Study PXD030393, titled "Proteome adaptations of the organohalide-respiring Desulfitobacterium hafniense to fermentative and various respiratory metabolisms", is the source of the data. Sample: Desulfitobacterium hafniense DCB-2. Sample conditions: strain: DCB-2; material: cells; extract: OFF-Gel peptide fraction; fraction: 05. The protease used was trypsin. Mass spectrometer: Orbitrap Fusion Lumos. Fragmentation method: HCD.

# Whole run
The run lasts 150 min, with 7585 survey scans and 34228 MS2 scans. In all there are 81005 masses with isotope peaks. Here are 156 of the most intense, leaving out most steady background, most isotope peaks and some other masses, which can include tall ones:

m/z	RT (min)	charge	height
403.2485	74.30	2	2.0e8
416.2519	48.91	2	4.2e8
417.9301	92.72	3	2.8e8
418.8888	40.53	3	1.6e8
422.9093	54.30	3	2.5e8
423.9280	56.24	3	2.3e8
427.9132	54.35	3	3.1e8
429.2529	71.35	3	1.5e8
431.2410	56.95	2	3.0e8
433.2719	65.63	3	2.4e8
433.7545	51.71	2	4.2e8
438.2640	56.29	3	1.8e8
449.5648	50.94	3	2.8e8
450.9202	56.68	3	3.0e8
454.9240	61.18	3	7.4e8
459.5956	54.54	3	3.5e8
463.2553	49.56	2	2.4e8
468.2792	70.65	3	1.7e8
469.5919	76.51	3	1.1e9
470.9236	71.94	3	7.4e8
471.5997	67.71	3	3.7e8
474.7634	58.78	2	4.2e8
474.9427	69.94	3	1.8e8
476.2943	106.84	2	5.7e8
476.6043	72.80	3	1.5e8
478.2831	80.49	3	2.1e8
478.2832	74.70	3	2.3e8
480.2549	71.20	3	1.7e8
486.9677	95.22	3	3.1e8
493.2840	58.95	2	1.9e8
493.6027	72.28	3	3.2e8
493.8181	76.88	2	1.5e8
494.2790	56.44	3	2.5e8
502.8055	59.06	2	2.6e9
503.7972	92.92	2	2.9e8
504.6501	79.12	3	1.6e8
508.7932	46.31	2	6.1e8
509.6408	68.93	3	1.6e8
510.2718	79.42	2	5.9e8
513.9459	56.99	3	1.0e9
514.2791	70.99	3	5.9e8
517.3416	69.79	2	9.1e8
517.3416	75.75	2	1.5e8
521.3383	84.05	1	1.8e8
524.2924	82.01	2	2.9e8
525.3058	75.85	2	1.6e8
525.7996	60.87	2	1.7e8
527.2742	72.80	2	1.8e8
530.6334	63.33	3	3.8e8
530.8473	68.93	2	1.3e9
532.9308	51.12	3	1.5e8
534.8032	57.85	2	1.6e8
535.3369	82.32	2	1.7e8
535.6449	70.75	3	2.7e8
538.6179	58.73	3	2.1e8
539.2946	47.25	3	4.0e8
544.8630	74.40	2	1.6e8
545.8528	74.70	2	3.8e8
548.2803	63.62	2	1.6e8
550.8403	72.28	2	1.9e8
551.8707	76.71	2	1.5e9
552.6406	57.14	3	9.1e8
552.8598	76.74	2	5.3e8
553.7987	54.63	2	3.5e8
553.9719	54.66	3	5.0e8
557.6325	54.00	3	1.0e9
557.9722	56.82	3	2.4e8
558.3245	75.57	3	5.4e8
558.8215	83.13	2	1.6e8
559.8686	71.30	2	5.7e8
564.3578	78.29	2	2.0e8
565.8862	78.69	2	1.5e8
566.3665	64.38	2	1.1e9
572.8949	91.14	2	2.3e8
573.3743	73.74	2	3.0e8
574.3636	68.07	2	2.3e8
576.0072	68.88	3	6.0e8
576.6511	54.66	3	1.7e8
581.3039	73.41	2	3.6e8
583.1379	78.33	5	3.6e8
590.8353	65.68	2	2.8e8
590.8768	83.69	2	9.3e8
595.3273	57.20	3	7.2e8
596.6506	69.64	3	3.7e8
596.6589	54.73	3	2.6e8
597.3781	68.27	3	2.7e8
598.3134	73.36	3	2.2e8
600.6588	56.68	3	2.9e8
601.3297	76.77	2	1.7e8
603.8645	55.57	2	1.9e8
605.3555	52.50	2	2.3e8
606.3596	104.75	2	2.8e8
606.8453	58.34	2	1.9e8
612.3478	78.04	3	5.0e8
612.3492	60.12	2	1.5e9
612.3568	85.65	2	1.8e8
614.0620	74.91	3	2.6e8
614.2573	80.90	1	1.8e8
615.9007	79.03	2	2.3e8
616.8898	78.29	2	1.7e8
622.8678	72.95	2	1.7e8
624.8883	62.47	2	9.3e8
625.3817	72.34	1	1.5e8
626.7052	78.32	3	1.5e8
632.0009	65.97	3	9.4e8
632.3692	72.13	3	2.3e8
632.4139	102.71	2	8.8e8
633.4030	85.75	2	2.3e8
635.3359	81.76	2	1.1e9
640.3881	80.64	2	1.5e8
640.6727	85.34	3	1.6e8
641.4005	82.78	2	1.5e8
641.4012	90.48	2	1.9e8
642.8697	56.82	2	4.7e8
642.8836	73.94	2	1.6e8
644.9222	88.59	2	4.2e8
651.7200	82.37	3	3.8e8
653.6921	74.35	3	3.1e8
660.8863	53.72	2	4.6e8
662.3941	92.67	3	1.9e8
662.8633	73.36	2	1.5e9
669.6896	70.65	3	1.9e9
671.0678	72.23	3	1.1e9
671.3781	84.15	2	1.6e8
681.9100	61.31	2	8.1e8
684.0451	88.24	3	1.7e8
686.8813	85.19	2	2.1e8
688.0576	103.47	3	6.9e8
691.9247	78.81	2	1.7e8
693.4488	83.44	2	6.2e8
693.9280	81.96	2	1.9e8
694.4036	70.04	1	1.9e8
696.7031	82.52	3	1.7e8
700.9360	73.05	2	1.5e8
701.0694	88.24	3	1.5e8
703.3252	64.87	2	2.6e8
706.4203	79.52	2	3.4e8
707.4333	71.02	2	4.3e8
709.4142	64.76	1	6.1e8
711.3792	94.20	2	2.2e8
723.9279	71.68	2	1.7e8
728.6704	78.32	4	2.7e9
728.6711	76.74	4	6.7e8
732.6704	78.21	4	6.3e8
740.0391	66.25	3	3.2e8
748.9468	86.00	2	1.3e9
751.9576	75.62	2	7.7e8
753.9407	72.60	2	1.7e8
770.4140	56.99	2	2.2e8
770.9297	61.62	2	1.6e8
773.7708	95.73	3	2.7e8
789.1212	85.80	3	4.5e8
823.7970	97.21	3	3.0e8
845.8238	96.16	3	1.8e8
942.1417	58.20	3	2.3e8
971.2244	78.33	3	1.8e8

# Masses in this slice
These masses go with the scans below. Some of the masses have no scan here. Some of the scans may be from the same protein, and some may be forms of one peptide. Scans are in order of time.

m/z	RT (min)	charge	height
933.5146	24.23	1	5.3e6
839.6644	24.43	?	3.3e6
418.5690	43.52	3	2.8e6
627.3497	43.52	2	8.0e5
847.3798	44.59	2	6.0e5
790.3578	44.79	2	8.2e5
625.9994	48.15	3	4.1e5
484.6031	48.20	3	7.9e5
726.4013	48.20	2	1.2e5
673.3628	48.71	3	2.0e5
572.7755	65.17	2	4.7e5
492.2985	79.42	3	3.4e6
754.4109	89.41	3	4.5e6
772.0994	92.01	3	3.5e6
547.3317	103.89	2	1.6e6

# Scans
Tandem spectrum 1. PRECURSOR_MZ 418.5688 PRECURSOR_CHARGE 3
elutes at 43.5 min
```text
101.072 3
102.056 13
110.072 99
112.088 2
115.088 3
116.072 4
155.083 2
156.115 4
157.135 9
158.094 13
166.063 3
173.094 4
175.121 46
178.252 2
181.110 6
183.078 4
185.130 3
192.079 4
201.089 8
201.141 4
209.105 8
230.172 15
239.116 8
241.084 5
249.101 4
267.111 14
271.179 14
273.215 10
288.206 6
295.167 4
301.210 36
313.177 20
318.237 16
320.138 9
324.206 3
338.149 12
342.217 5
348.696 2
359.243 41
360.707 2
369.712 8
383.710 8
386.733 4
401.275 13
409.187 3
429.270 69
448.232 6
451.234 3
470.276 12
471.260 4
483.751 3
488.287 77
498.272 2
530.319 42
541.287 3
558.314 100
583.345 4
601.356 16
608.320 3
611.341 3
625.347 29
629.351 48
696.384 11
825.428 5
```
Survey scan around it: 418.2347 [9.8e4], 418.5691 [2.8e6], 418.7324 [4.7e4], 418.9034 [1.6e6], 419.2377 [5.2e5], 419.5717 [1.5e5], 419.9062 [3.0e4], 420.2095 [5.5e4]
ID: [TMT6plex]-AQEAHEAIR
P(correct): 0.99
Lower-ranked matches: none
Fragment annotation: 101.072 [imm(Q)], 102.056 [imm(E)], 110.072 [imm(H)], 112.088 [imm(R-NH3)], 157.135 [internal AI-CO], 158.094 [y1-NH3], 173.094 [internal EA-CO], 175.121 [y1], 181.110 [internal AH-CO], 183.078 [internal EA-H2O], 185.130 [internal AI], 201.089 [internal EA], 209.105 [internal AH], 230.172 [whole tag], 239.116 [internal HE-CO], 249.101 [internal HE-H2O], 267.111 [internal HE], 271.179 [y2-NH3], 273.215 [a1], 288.206 [y2], 301.210 [b1], 313.177 [y5²⁺], 320.138 [internal EAH-H2O], 338.149 [internal EAH], 342.217 [y3-NH3], 348.696 [y6²⁺], 359.243 [y3], 383.710 [b5²⁺], 401.275 [a2], 409.187 [internal AHEA], 429.270 [b2], 448.232 [b6²⁺], 451.234 [internal HEAI], 470.276 [y4-H2O], 471.260 [y4-NH3], 483.751 [b7²⁺], 488.287 [y4], 530.319 [a3], 541.287 [b3-NH3], 558.314 [b3], 601.356 [a4], 608.320 [y5-NH3], 611.341 [b4-H2O], 625.347 [y5], 629.351 [b4], 696.384 [y6], 825.428 [y7]

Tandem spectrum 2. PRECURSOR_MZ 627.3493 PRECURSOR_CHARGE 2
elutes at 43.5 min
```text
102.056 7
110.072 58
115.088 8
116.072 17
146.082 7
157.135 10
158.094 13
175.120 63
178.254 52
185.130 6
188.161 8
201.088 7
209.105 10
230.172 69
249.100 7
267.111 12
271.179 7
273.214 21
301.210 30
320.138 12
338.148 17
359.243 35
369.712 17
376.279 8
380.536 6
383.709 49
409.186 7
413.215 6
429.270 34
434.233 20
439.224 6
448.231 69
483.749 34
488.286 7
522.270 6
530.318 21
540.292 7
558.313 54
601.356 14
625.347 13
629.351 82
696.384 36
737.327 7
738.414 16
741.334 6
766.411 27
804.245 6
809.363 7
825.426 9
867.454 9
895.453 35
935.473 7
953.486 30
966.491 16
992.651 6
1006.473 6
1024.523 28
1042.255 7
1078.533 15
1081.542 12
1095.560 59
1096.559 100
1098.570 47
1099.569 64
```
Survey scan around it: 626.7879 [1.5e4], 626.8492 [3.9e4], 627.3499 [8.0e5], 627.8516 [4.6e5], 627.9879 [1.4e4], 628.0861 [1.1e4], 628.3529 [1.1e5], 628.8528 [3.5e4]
The same neutral mass as scan 1, at another charge and at about the same time. The peaks in common include scan 1's b6²⁺, b7²⁺, y1, y3, y4, y5, y6 and y7.
ID: [TMT6plex]-AQEAHEAIR
P(correct): 0.99
Lower-ranked matches: none
Fragment annotation: 102.056 [imm(E)], 110.072 [imm(H)], 157.135 [internal AI-CO], 158.094 [y1-NH3], 175.120 [y1], 185.130 [internal AI], 201.088 [internal EA], 209.105 [internal AH], 230.172 [whole tag], 249.100 [internal HE-H2O], 267.111 [internal HE], 271.179 [y2-NH3], 273.214 [a1], 301.210 [b1], 320.138 [internal EAH-H2O], 338.148 [internal EAH], 359.243 [y3], 383.709 [b5²⁺], 409.186 [internal AHEA], 413.215 [y7²⁺], 429.270 [b2], 439.224 [b6-H2O²⁺], 448.231 [b6²⁺], 483.749 [b7²⁺], 488.286 [y4], 530.318 [a3], 540.292 [b8²⁺], 558.313 [b3], 601.356 [a4], 625.347 [y5], 629.351 [b4], 696.384 [y6], 738.414 [a5], 766.411 [b5], 825.426 [y7], 867.454 [a6], 895.453 [b6], 935.473 [y8-H2O], 953.486 [y8], 966.491 [b7]

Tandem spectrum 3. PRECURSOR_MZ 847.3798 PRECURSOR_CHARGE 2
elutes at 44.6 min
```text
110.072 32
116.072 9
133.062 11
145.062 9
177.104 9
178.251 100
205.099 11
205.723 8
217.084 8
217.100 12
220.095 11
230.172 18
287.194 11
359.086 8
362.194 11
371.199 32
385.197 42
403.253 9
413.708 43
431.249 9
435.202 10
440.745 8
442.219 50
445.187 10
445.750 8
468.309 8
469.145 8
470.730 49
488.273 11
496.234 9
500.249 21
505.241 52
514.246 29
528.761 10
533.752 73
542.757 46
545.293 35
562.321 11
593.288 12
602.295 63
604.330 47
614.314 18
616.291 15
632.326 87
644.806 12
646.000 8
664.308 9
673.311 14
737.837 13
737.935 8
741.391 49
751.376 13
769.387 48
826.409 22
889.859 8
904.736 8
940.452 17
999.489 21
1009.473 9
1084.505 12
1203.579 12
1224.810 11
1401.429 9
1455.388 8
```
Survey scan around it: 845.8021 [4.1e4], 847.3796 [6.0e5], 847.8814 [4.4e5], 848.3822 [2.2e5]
ID: [TMT6plex]-GGSGGSHGGGSGFGGESGG
P(correct): 0.99
Lower-ranked matches: none
Fragment annotation: 110.072 [imm(H)], 133.062 [y2], 145.062 [internal GS], 177.104 [internal GF-CO], 205.099 [internal GF], 217.084 [internal ES], 220.095 [y3], 230.172 [whole tag], 287.194 [b1], 403.253 [a3], 431.249 [b3], 442.219 [b9²⁺], 470.730 [b10²⁺], 488.273 [b4], 505.241 [b11-H2O²⁺], 514.246 [b11²⁺], 533.752 [b12-H2O²⁺], 542.757 [b12²⁺], 545.293 [b5], 604.330 [a6], 614.314 [b6-H2O], 616.291 [b13²⁺], 632.326 [b6], 644.806 [b14²⁺], 664.308 [b15-H2O²⁺], 673.311 [b15²⁺], 737.837 [b16²⁺], 741.391 [a7], 751.376 [b7-H2O], 769.387 [b7], 826.409 [b8], 940.452 [b10], 1009.473 [b11-H2O], 1084.505 [b12]

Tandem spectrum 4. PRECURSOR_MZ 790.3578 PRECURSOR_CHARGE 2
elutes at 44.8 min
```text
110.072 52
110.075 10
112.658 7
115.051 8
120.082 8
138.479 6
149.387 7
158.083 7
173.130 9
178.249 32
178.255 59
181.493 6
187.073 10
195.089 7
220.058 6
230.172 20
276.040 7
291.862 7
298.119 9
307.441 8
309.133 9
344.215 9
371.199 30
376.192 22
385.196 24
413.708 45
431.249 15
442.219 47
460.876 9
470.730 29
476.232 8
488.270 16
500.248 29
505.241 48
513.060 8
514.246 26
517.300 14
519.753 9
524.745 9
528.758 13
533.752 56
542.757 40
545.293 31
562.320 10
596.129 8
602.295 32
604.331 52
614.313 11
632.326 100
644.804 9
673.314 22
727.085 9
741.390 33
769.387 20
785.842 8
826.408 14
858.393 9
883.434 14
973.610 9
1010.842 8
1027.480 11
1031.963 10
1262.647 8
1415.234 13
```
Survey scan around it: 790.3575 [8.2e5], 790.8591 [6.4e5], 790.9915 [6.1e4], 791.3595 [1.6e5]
Relative to scan 3, this peptide measures about 114.04 Da lighter. The peaks in common include scan 3's b7, b8, b9²⁺, b10²⁺, b11²⁺, b12²⁺, b14²⁺ and b15²⁺.
ID: [TMT6plex]-GGSGGSHGGGSGFGGES
P(correct): 0.99
Lower-ranked matches: none
Fragment annotation: 110.072 [imm(H)], 115.051 [internal GG], 120.082 [imm(F)], 187.073 [internal GE], 195.089 [internal HG], 230.172 [whole tag], 309.133 [internal HGGG], 344.215 [b2], 413.708 [b8²⁺], 431.249 [b3], 442.219 [b9²⁺], 470.730 [b10²⁺], 488.270 [b4], 505.241 [b11-H2O²⁺], 514.246 [b11²⁺], 517.300 [a5], 533.752 [b12-H2O²⁺], 542.757 [b12²⁺], 545.293 [b5], 604.331 [a6], 614.313 [b6-H2O], 632.326 [b6], 644.804 [b14²⁺], 673.314 [b15²⁺], 741.390 [a7], 769.387 [b7], 826.408 [b8], 883.434 [b9], 1027.480 [b11]

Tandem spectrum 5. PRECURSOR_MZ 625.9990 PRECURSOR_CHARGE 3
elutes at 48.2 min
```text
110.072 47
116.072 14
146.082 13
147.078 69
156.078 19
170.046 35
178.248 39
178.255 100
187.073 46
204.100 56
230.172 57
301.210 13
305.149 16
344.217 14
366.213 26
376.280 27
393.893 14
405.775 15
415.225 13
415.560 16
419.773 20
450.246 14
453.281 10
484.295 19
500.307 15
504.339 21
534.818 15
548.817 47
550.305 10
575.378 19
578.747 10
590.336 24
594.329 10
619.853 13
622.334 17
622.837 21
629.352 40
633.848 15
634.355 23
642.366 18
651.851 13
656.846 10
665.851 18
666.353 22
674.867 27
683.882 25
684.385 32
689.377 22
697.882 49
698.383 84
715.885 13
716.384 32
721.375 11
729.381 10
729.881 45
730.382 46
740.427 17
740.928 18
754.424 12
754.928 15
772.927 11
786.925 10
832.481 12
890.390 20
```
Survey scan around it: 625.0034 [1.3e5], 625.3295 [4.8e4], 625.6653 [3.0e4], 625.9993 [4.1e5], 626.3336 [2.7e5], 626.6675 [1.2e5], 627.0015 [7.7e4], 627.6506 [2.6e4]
ID: [TMT6plex]-NHK[TMT6plex]EEM[Oxidation]SQLTGQ
P(correct): 0.99
Lower-ranked matches: none
Fragment annotation: 110.072 [imm(H)], 147.078 [y1], 187.073 [y2-NH3], 204.100 [y2], 230.172 [whole tag], 305.149 [y3], 344.217 [b1], 419.773 [b3²⁺], 453.281 [a2], 484.295 [b4²⁺], 548.817 [b5²⁺], 622.334 [b6²⁺], 622.837 [b6²⁺ iso1], 656.846 [b7-H2O²⁺], 665.851 [b7²⁺], 666.353 [b7²⁺ iso1], 729.881 [b8²⁺], 730.382 [b8²⁺ iso1]

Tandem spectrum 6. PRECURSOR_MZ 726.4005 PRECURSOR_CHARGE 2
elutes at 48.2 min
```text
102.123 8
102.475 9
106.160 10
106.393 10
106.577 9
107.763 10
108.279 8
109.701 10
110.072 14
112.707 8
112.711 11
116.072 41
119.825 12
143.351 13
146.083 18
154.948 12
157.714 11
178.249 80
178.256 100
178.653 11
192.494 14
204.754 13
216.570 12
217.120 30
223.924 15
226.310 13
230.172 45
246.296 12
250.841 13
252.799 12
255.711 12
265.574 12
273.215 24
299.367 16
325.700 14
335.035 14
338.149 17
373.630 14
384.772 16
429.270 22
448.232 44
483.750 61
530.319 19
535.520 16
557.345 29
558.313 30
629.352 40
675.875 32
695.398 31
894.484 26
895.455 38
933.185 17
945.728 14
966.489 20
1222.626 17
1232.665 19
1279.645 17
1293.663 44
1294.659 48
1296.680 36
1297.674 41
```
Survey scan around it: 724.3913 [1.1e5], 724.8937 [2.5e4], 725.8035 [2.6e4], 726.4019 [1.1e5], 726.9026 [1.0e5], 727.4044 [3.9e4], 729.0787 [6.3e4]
Relative to scan 1, the neutral mass is about 198.10 Da heavier. The peaks in common include that scan's b2, b3, b4, b6²⁺ and b7²⁺. Moved by the same mass: that scan's y3 to 557.345 (y5 here), y6 to 894.484 (y8 here).
ID: [TMT6plex]-AQEAHEAIRPT
P(correct): 0.98
Lower-ranked matches: none
Fragment annotation: 110.072 [imm(H)], 217.120 [y2], 230.172 [whole tag], 273.215 [a1], 338.149 [internal EAH], 429.270 [b2], 448.232 [b6²⁺], 483.750 [b7²⁺], 530.319 [a3], 557.345 [y5], 558.313 [b3], 629.352 [b4], 894.484 [y8], 895.455 [b6], 966.489 [b7]

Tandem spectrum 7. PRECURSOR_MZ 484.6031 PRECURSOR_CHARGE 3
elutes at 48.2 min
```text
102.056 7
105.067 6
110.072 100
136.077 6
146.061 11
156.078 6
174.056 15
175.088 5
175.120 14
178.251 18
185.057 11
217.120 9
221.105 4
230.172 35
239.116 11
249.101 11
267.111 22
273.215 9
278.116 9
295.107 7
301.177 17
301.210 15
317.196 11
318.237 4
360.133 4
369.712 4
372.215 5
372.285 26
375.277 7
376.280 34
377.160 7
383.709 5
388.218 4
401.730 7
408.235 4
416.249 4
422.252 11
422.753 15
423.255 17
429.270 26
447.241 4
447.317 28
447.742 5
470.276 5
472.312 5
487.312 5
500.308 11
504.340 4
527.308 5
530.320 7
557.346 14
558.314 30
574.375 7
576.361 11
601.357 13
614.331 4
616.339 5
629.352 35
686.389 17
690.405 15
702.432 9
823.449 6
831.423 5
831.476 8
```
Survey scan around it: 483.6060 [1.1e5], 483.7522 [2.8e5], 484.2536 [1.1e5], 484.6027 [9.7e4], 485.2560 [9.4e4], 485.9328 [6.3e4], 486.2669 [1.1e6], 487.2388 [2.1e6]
Same neutral mass as scan 6, in a different charge state and at about the same time. Shared peaks include scan 6's b2, b3, b4, y2 and y5.
ID: [TMT6plex]-AQEAHEAIRPT
P(correct): 0.99
Lower-ranked matches: none
Fragment annotation: 102.056 [y1-H2O], 110.072 [imm(H)], 217.120 [y2], 230.172 [whole tag], 273.215 [a1], 301.210 [b1], 383.709 [b5²⁺], 429.270 [b2], 470.276 [internal EAIR], 530.320 [a3], 557.346 [y5], 558.314 [b3], 601.357 [a4], 629.352 [b4], 686.389 [y6], 823.449 [y7]

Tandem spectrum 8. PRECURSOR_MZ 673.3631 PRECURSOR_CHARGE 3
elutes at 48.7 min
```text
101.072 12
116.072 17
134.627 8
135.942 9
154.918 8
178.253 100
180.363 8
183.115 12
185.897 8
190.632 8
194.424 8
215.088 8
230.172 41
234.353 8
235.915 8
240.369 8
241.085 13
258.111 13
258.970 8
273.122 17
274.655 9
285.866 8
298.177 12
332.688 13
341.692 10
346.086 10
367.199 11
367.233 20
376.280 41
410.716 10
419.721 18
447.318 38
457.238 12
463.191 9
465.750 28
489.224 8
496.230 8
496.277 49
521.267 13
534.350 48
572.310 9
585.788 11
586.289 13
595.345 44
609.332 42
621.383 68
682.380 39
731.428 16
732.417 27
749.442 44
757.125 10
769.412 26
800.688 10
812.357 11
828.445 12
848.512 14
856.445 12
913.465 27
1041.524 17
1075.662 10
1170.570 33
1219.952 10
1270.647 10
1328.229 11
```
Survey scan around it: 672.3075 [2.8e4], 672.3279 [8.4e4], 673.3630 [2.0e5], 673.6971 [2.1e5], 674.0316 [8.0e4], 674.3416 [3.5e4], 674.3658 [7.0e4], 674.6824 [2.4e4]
ID: [TMT6plex]-HEVSSSGQEVQSSAK[TMT6plex]
P(correct): 0.99
Lower-ranked matches: none
Fragment annotation: 101.072 [imm(Q)], 230.172 [whole tag], 258.111 [internal QE], 273.122 [internal SGQ], 298.177 [b3²⁺], 332.688 [b4-H2O²⁺], 341.692 [b4²⁺], 367.233 [b1], 376.280 [y1], 419.721 [b6-H2O²⁺], 447.318 [y2], 457.238 [b7²⁺], 496.277 [b2], 521.267 [b8²⁺], 534.350 [y3], 585.788 [b9²⁺], 586.289 [b9²⁺ iso1], 595.345 [b3], 621.383 [y4], 682.380 [b4], 731.428 [y5-H2O], 732.417 [y5-NH3], 749.442 [y5], 769.412 [b5], 828.445 [a6], 848.512 [y6], 856.445 [b6], 913.465 [b7], 1041.524 [b8], 1170.570 [b9]

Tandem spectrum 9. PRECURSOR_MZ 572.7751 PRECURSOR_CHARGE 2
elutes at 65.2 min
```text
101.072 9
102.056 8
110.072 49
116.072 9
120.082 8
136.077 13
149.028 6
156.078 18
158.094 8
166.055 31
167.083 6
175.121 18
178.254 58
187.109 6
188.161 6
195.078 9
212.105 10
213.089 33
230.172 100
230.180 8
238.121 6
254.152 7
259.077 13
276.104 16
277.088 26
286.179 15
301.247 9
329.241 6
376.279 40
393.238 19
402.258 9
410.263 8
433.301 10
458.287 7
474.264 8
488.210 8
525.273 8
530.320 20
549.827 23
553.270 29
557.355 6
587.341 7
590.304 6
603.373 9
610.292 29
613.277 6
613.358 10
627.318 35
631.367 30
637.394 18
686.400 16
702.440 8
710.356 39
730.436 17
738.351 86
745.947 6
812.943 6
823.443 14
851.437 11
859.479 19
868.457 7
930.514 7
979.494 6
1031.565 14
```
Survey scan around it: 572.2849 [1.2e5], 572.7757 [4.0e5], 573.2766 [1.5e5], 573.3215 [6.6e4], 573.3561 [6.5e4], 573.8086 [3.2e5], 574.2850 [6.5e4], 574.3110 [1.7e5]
ID: [TMT6plex]-YC[Carbamidomethyl]GQLQM[Oxidation]
P(correct): 0.99
Lower-ranked matches: none
Fragment annotation: 101.072 [imm(Q)], 102.056 [y1-CH4SO], 136.077 [imm(Y)], 166.055 [y1], 230.172 [whole tag], 276.104 [y2-H2O], 277.088 [y2-NH3], 393.238 [b1], 525.273 [a2], 553.270 [b2], 610.292 [b3], 710.356 [a4], 738.351 [b4], 823.443 [a5], 851.437 [b5], 979.494 [b6]

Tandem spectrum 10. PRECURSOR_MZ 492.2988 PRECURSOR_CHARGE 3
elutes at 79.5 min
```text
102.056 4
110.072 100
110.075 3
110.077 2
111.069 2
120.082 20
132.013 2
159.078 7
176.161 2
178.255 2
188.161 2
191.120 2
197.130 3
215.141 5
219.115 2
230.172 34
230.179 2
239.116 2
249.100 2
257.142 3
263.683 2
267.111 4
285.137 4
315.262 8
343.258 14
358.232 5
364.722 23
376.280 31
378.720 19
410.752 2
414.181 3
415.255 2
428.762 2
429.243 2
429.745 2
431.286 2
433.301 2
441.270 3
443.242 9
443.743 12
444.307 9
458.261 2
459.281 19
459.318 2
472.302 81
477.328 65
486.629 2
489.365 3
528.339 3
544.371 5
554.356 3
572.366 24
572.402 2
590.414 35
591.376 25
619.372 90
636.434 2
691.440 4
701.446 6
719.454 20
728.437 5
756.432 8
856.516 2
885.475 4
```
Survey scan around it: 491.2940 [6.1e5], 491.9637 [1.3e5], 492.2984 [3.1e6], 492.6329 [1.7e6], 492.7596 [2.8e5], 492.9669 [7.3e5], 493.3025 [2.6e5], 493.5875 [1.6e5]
ID: [TMT6plex]-IEFHEITK[TMT6plex]
P(correct): 0.99
Lower-ranked matches: none
Fragment annotation: 102.056 [imm(E)], 110.072 [imm(H)], 120.082 [imm(F)], 197.130 [internal IT-H2O], 215.141 [internal IT], 230.172 [whole tag], 239.116 [internal HE-CO], 249.100 [internal HE-H2O], 257.142 [internal FH-CO], 267.111 [internal HE], 285.137 [internal FH], 315.262 [a1], 343.258 [b1], 376.280 [y1], 378.720 [b4²⁺], 414.181 [internal EFH], 428.762 [y5²⁺], 443.242 [b5²⁺], 444.307 [a2], 459.318 [y2-H2O], 472.302 [b2], 477.328 [y2], 572.402 [y3-H2O], 590.414 [y3], 591.376 [a3], 619.372 [b3], 701.446 [y4-H2O], 719.454 [y4], 728.437 [a4], 756.432 [b4], 856.516 [y5], 885.475 [b5]

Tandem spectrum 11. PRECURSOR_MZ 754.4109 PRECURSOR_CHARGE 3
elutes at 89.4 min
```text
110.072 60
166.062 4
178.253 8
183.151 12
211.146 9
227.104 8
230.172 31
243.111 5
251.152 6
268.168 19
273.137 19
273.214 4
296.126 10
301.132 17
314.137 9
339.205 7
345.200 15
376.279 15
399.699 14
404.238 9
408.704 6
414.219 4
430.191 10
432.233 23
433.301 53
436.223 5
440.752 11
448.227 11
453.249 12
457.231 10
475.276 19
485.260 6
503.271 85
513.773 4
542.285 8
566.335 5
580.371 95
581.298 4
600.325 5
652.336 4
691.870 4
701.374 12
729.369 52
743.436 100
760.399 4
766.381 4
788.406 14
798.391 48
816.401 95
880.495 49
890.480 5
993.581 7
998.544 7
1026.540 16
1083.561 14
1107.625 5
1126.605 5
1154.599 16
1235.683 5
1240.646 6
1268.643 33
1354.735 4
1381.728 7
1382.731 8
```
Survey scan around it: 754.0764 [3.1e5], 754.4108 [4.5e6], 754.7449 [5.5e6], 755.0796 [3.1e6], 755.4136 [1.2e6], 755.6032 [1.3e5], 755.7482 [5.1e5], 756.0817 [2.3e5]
ID: [TMT6plex]-DSAPESPLGANIHYFGK[TMT6plex]
P(correct): 0.99
Lower-ranked matches: none
Fragment annotation: 110.072 [imm(H)], 183.151 [internal PL-CO], 211.146 [internal PL], 227.104 [internal PE], 230.172 [whole tag], 243.111 [internal GAN], 251.152 [internal IH], 268.168 [internal PLG], 273.137 [internal HY-CO], 296.126 [internal PES-H2O], 301.132 [internal HY], 314.137 [internal PES], 339.205 [internal PLGA], 345.200 [b1], 376.279 [y1], 404.238 [a2], 414.219 [b2-H2O], 432.233 [b2], 433.301 [y2], 440.752 [y5²⁺], 453.249 [internal PLGAN], 475.276 [a3], 485.260 [b3-H2O], 503.271 [b3], 566.335 [internal PLGANI], 580.371 [y3], 581.298 [internal PESPLG], 600.325 [b4], 701.374 [a5], 729.369 [b5], 743.436 [y4], 788.406 [a6], 798.391 [b6-H2O], 816.401 [b6], 880.495 [y5], 993.581 [y6], 998.544 [a8], 1026.540 [b8], 1083.561 [b9], 1107.625 [y7], 1126.605 [a10], 1154.599 [b10], 1235.683 [y9], 1240.646 [a11], 1268.643 [b11], 1381.728 [b12], 1382.731 [b12 iso1]

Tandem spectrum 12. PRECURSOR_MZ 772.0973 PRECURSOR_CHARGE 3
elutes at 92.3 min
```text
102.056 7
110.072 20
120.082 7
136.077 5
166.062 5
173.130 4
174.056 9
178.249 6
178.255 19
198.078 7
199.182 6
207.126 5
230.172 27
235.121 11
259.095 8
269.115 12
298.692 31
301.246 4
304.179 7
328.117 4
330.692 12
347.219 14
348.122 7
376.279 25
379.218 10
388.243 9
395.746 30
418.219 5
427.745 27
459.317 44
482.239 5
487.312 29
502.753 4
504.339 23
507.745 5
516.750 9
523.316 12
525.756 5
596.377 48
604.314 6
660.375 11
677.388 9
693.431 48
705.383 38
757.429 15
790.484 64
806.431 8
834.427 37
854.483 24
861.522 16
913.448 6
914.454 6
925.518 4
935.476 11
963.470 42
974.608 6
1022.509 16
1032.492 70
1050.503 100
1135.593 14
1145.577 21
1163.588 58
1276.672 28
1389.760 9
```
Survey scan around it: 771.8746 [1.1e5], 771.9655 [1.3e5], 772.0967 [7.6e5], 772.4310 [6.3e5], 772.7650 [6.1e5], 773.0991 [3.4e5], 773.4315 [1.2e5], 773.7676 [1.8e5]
ID: [TMT6plex]-STMQELNSRLASYLDK[TMT6plex]
P(correct): 0.80
Lower-ranked matches: none
Fragment annotation: 102.056 [imm(E)], 136.077 [imm(Y)], 230.172 [whole tag], 376.279 [y1], 427.745 [y5²⁺], 854.483 [y5], 925.518 [y6], 1276.672 [b9], 1389.760 [b10]

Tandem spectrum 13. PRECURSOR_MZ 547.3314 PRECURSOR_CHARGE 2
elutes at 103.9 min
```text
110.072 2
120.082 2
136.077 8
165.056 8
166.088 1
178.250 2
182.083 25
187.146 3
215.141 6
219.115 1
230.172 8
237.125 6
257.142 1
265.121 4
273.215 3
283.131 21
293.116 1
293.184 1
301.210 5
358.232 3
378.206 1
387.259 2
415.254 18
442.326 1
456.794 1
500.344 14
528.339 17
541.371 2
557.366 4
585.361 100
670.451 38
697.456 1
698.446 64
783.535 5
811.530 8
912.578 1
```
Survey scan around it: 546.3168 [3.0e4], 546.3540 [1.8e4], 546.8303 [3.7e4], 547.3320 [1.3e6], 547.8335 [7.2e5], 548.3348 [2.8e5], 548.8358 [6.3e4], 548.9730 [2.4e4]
ID: [TMT6plex]-AGGIGLITY
P(correct): 0.99
Lower-ranked matches: none
Fragment annotation: 136.077 [imm(Y)], 182.083 [y1], 187.146 [internal IT-CO], 215.141 [internal IT], 230.172 [whole tag], 265.121 [y2-H2O], 273.215 [a1], 283.131 [y2], 301.210 [b1], 358.232 [b2], 378.206 [y3-H2O], 387.259 [a3], 415.254 [b3], 500.344 [a4], 528.339 [b4], 557.366 [a5], 585.361 [b5], 670.451 [a6], 698.446 [b6], 783.535 [a7], 811.530 [b7], 912.578 [b8]

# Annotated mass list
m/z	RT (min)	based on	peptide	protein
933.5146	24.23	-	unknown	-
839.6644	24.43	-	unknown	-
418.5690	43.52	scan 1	[TMT6plex]-AQEAHEAIR	topA
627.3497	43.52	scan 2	[TMT6plex]-AQEAHEAIR	topA
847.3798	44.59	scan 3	[TMT6plex]-GGSGGSHGGGSGFGGESGG	KRT9 of Homo sapiens (or a close relative), a contaminant
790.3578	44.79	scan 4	[TMT6plex]-GGSGGSHGGGSGFGGES	KRT9 of Homo sapiens (or a close relative), a contaminant
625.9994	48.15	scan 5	[TMT6plex]-NHK[TMT6plex]EEM[Oxidation]SQLTGQ	KRT9 of Homo sapiens (or a close relative), a contaminant
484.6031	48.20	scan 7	[TMT6plex]-AQEAHEAIRPT	topA
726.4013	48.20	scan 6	[TMT6plex]-AQEAHEAIRPT	topA
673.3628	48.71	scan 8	[TMT6plex]-HEVSSSGQEVQSSAK[TMT6plex]	KRT9 of Homo sapiens (or a close relative), a contaminant
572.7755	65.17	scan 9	[TMT6plex]-YC[Carbamidomethyl]GQLQM[Oxidation]	KRT9 of Homo sapiens (or a close relative), a contaminant
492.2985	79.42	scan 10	[TMT6plex]-IEFHEITK[TMT6plex]	topA
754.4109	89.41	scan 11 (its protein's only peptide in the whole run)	[TMT6plex]-DSAPESPLGANIHYFGK[TMT6plex]	Stage 0 sporulation protein A homolog (B8G1V4) (rests on one peptide)
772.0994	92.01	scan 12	[TMT6plex]-STMQELNSRLASYLDK[TMT6plex] (uncertain)	KRT9 of Homo sapiens (or a close relative), a contaminant, if the peptide is right
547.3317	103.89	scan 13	[TMT6plex]-AGGIGLITY	topA

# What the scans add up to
- Scans 1, 2, 6, 7, 10 and 13: 4 peptides of DNA topoisomerase 1 (topA, B8FRH3). These scans cover residues 108-115, 290-298 and 340-350 of its 696 residues.
- Scans 3, 4, 5, 8 and 9: 5 peptides of Keratin, type I cytoskeletal 9 (KRT9, P35527, Homo sapiens), a common contaminant. These scans cover residues 291-302, 354-368, 405-411 and 580-598 of its 623 residues. Scan 12 may belong here too.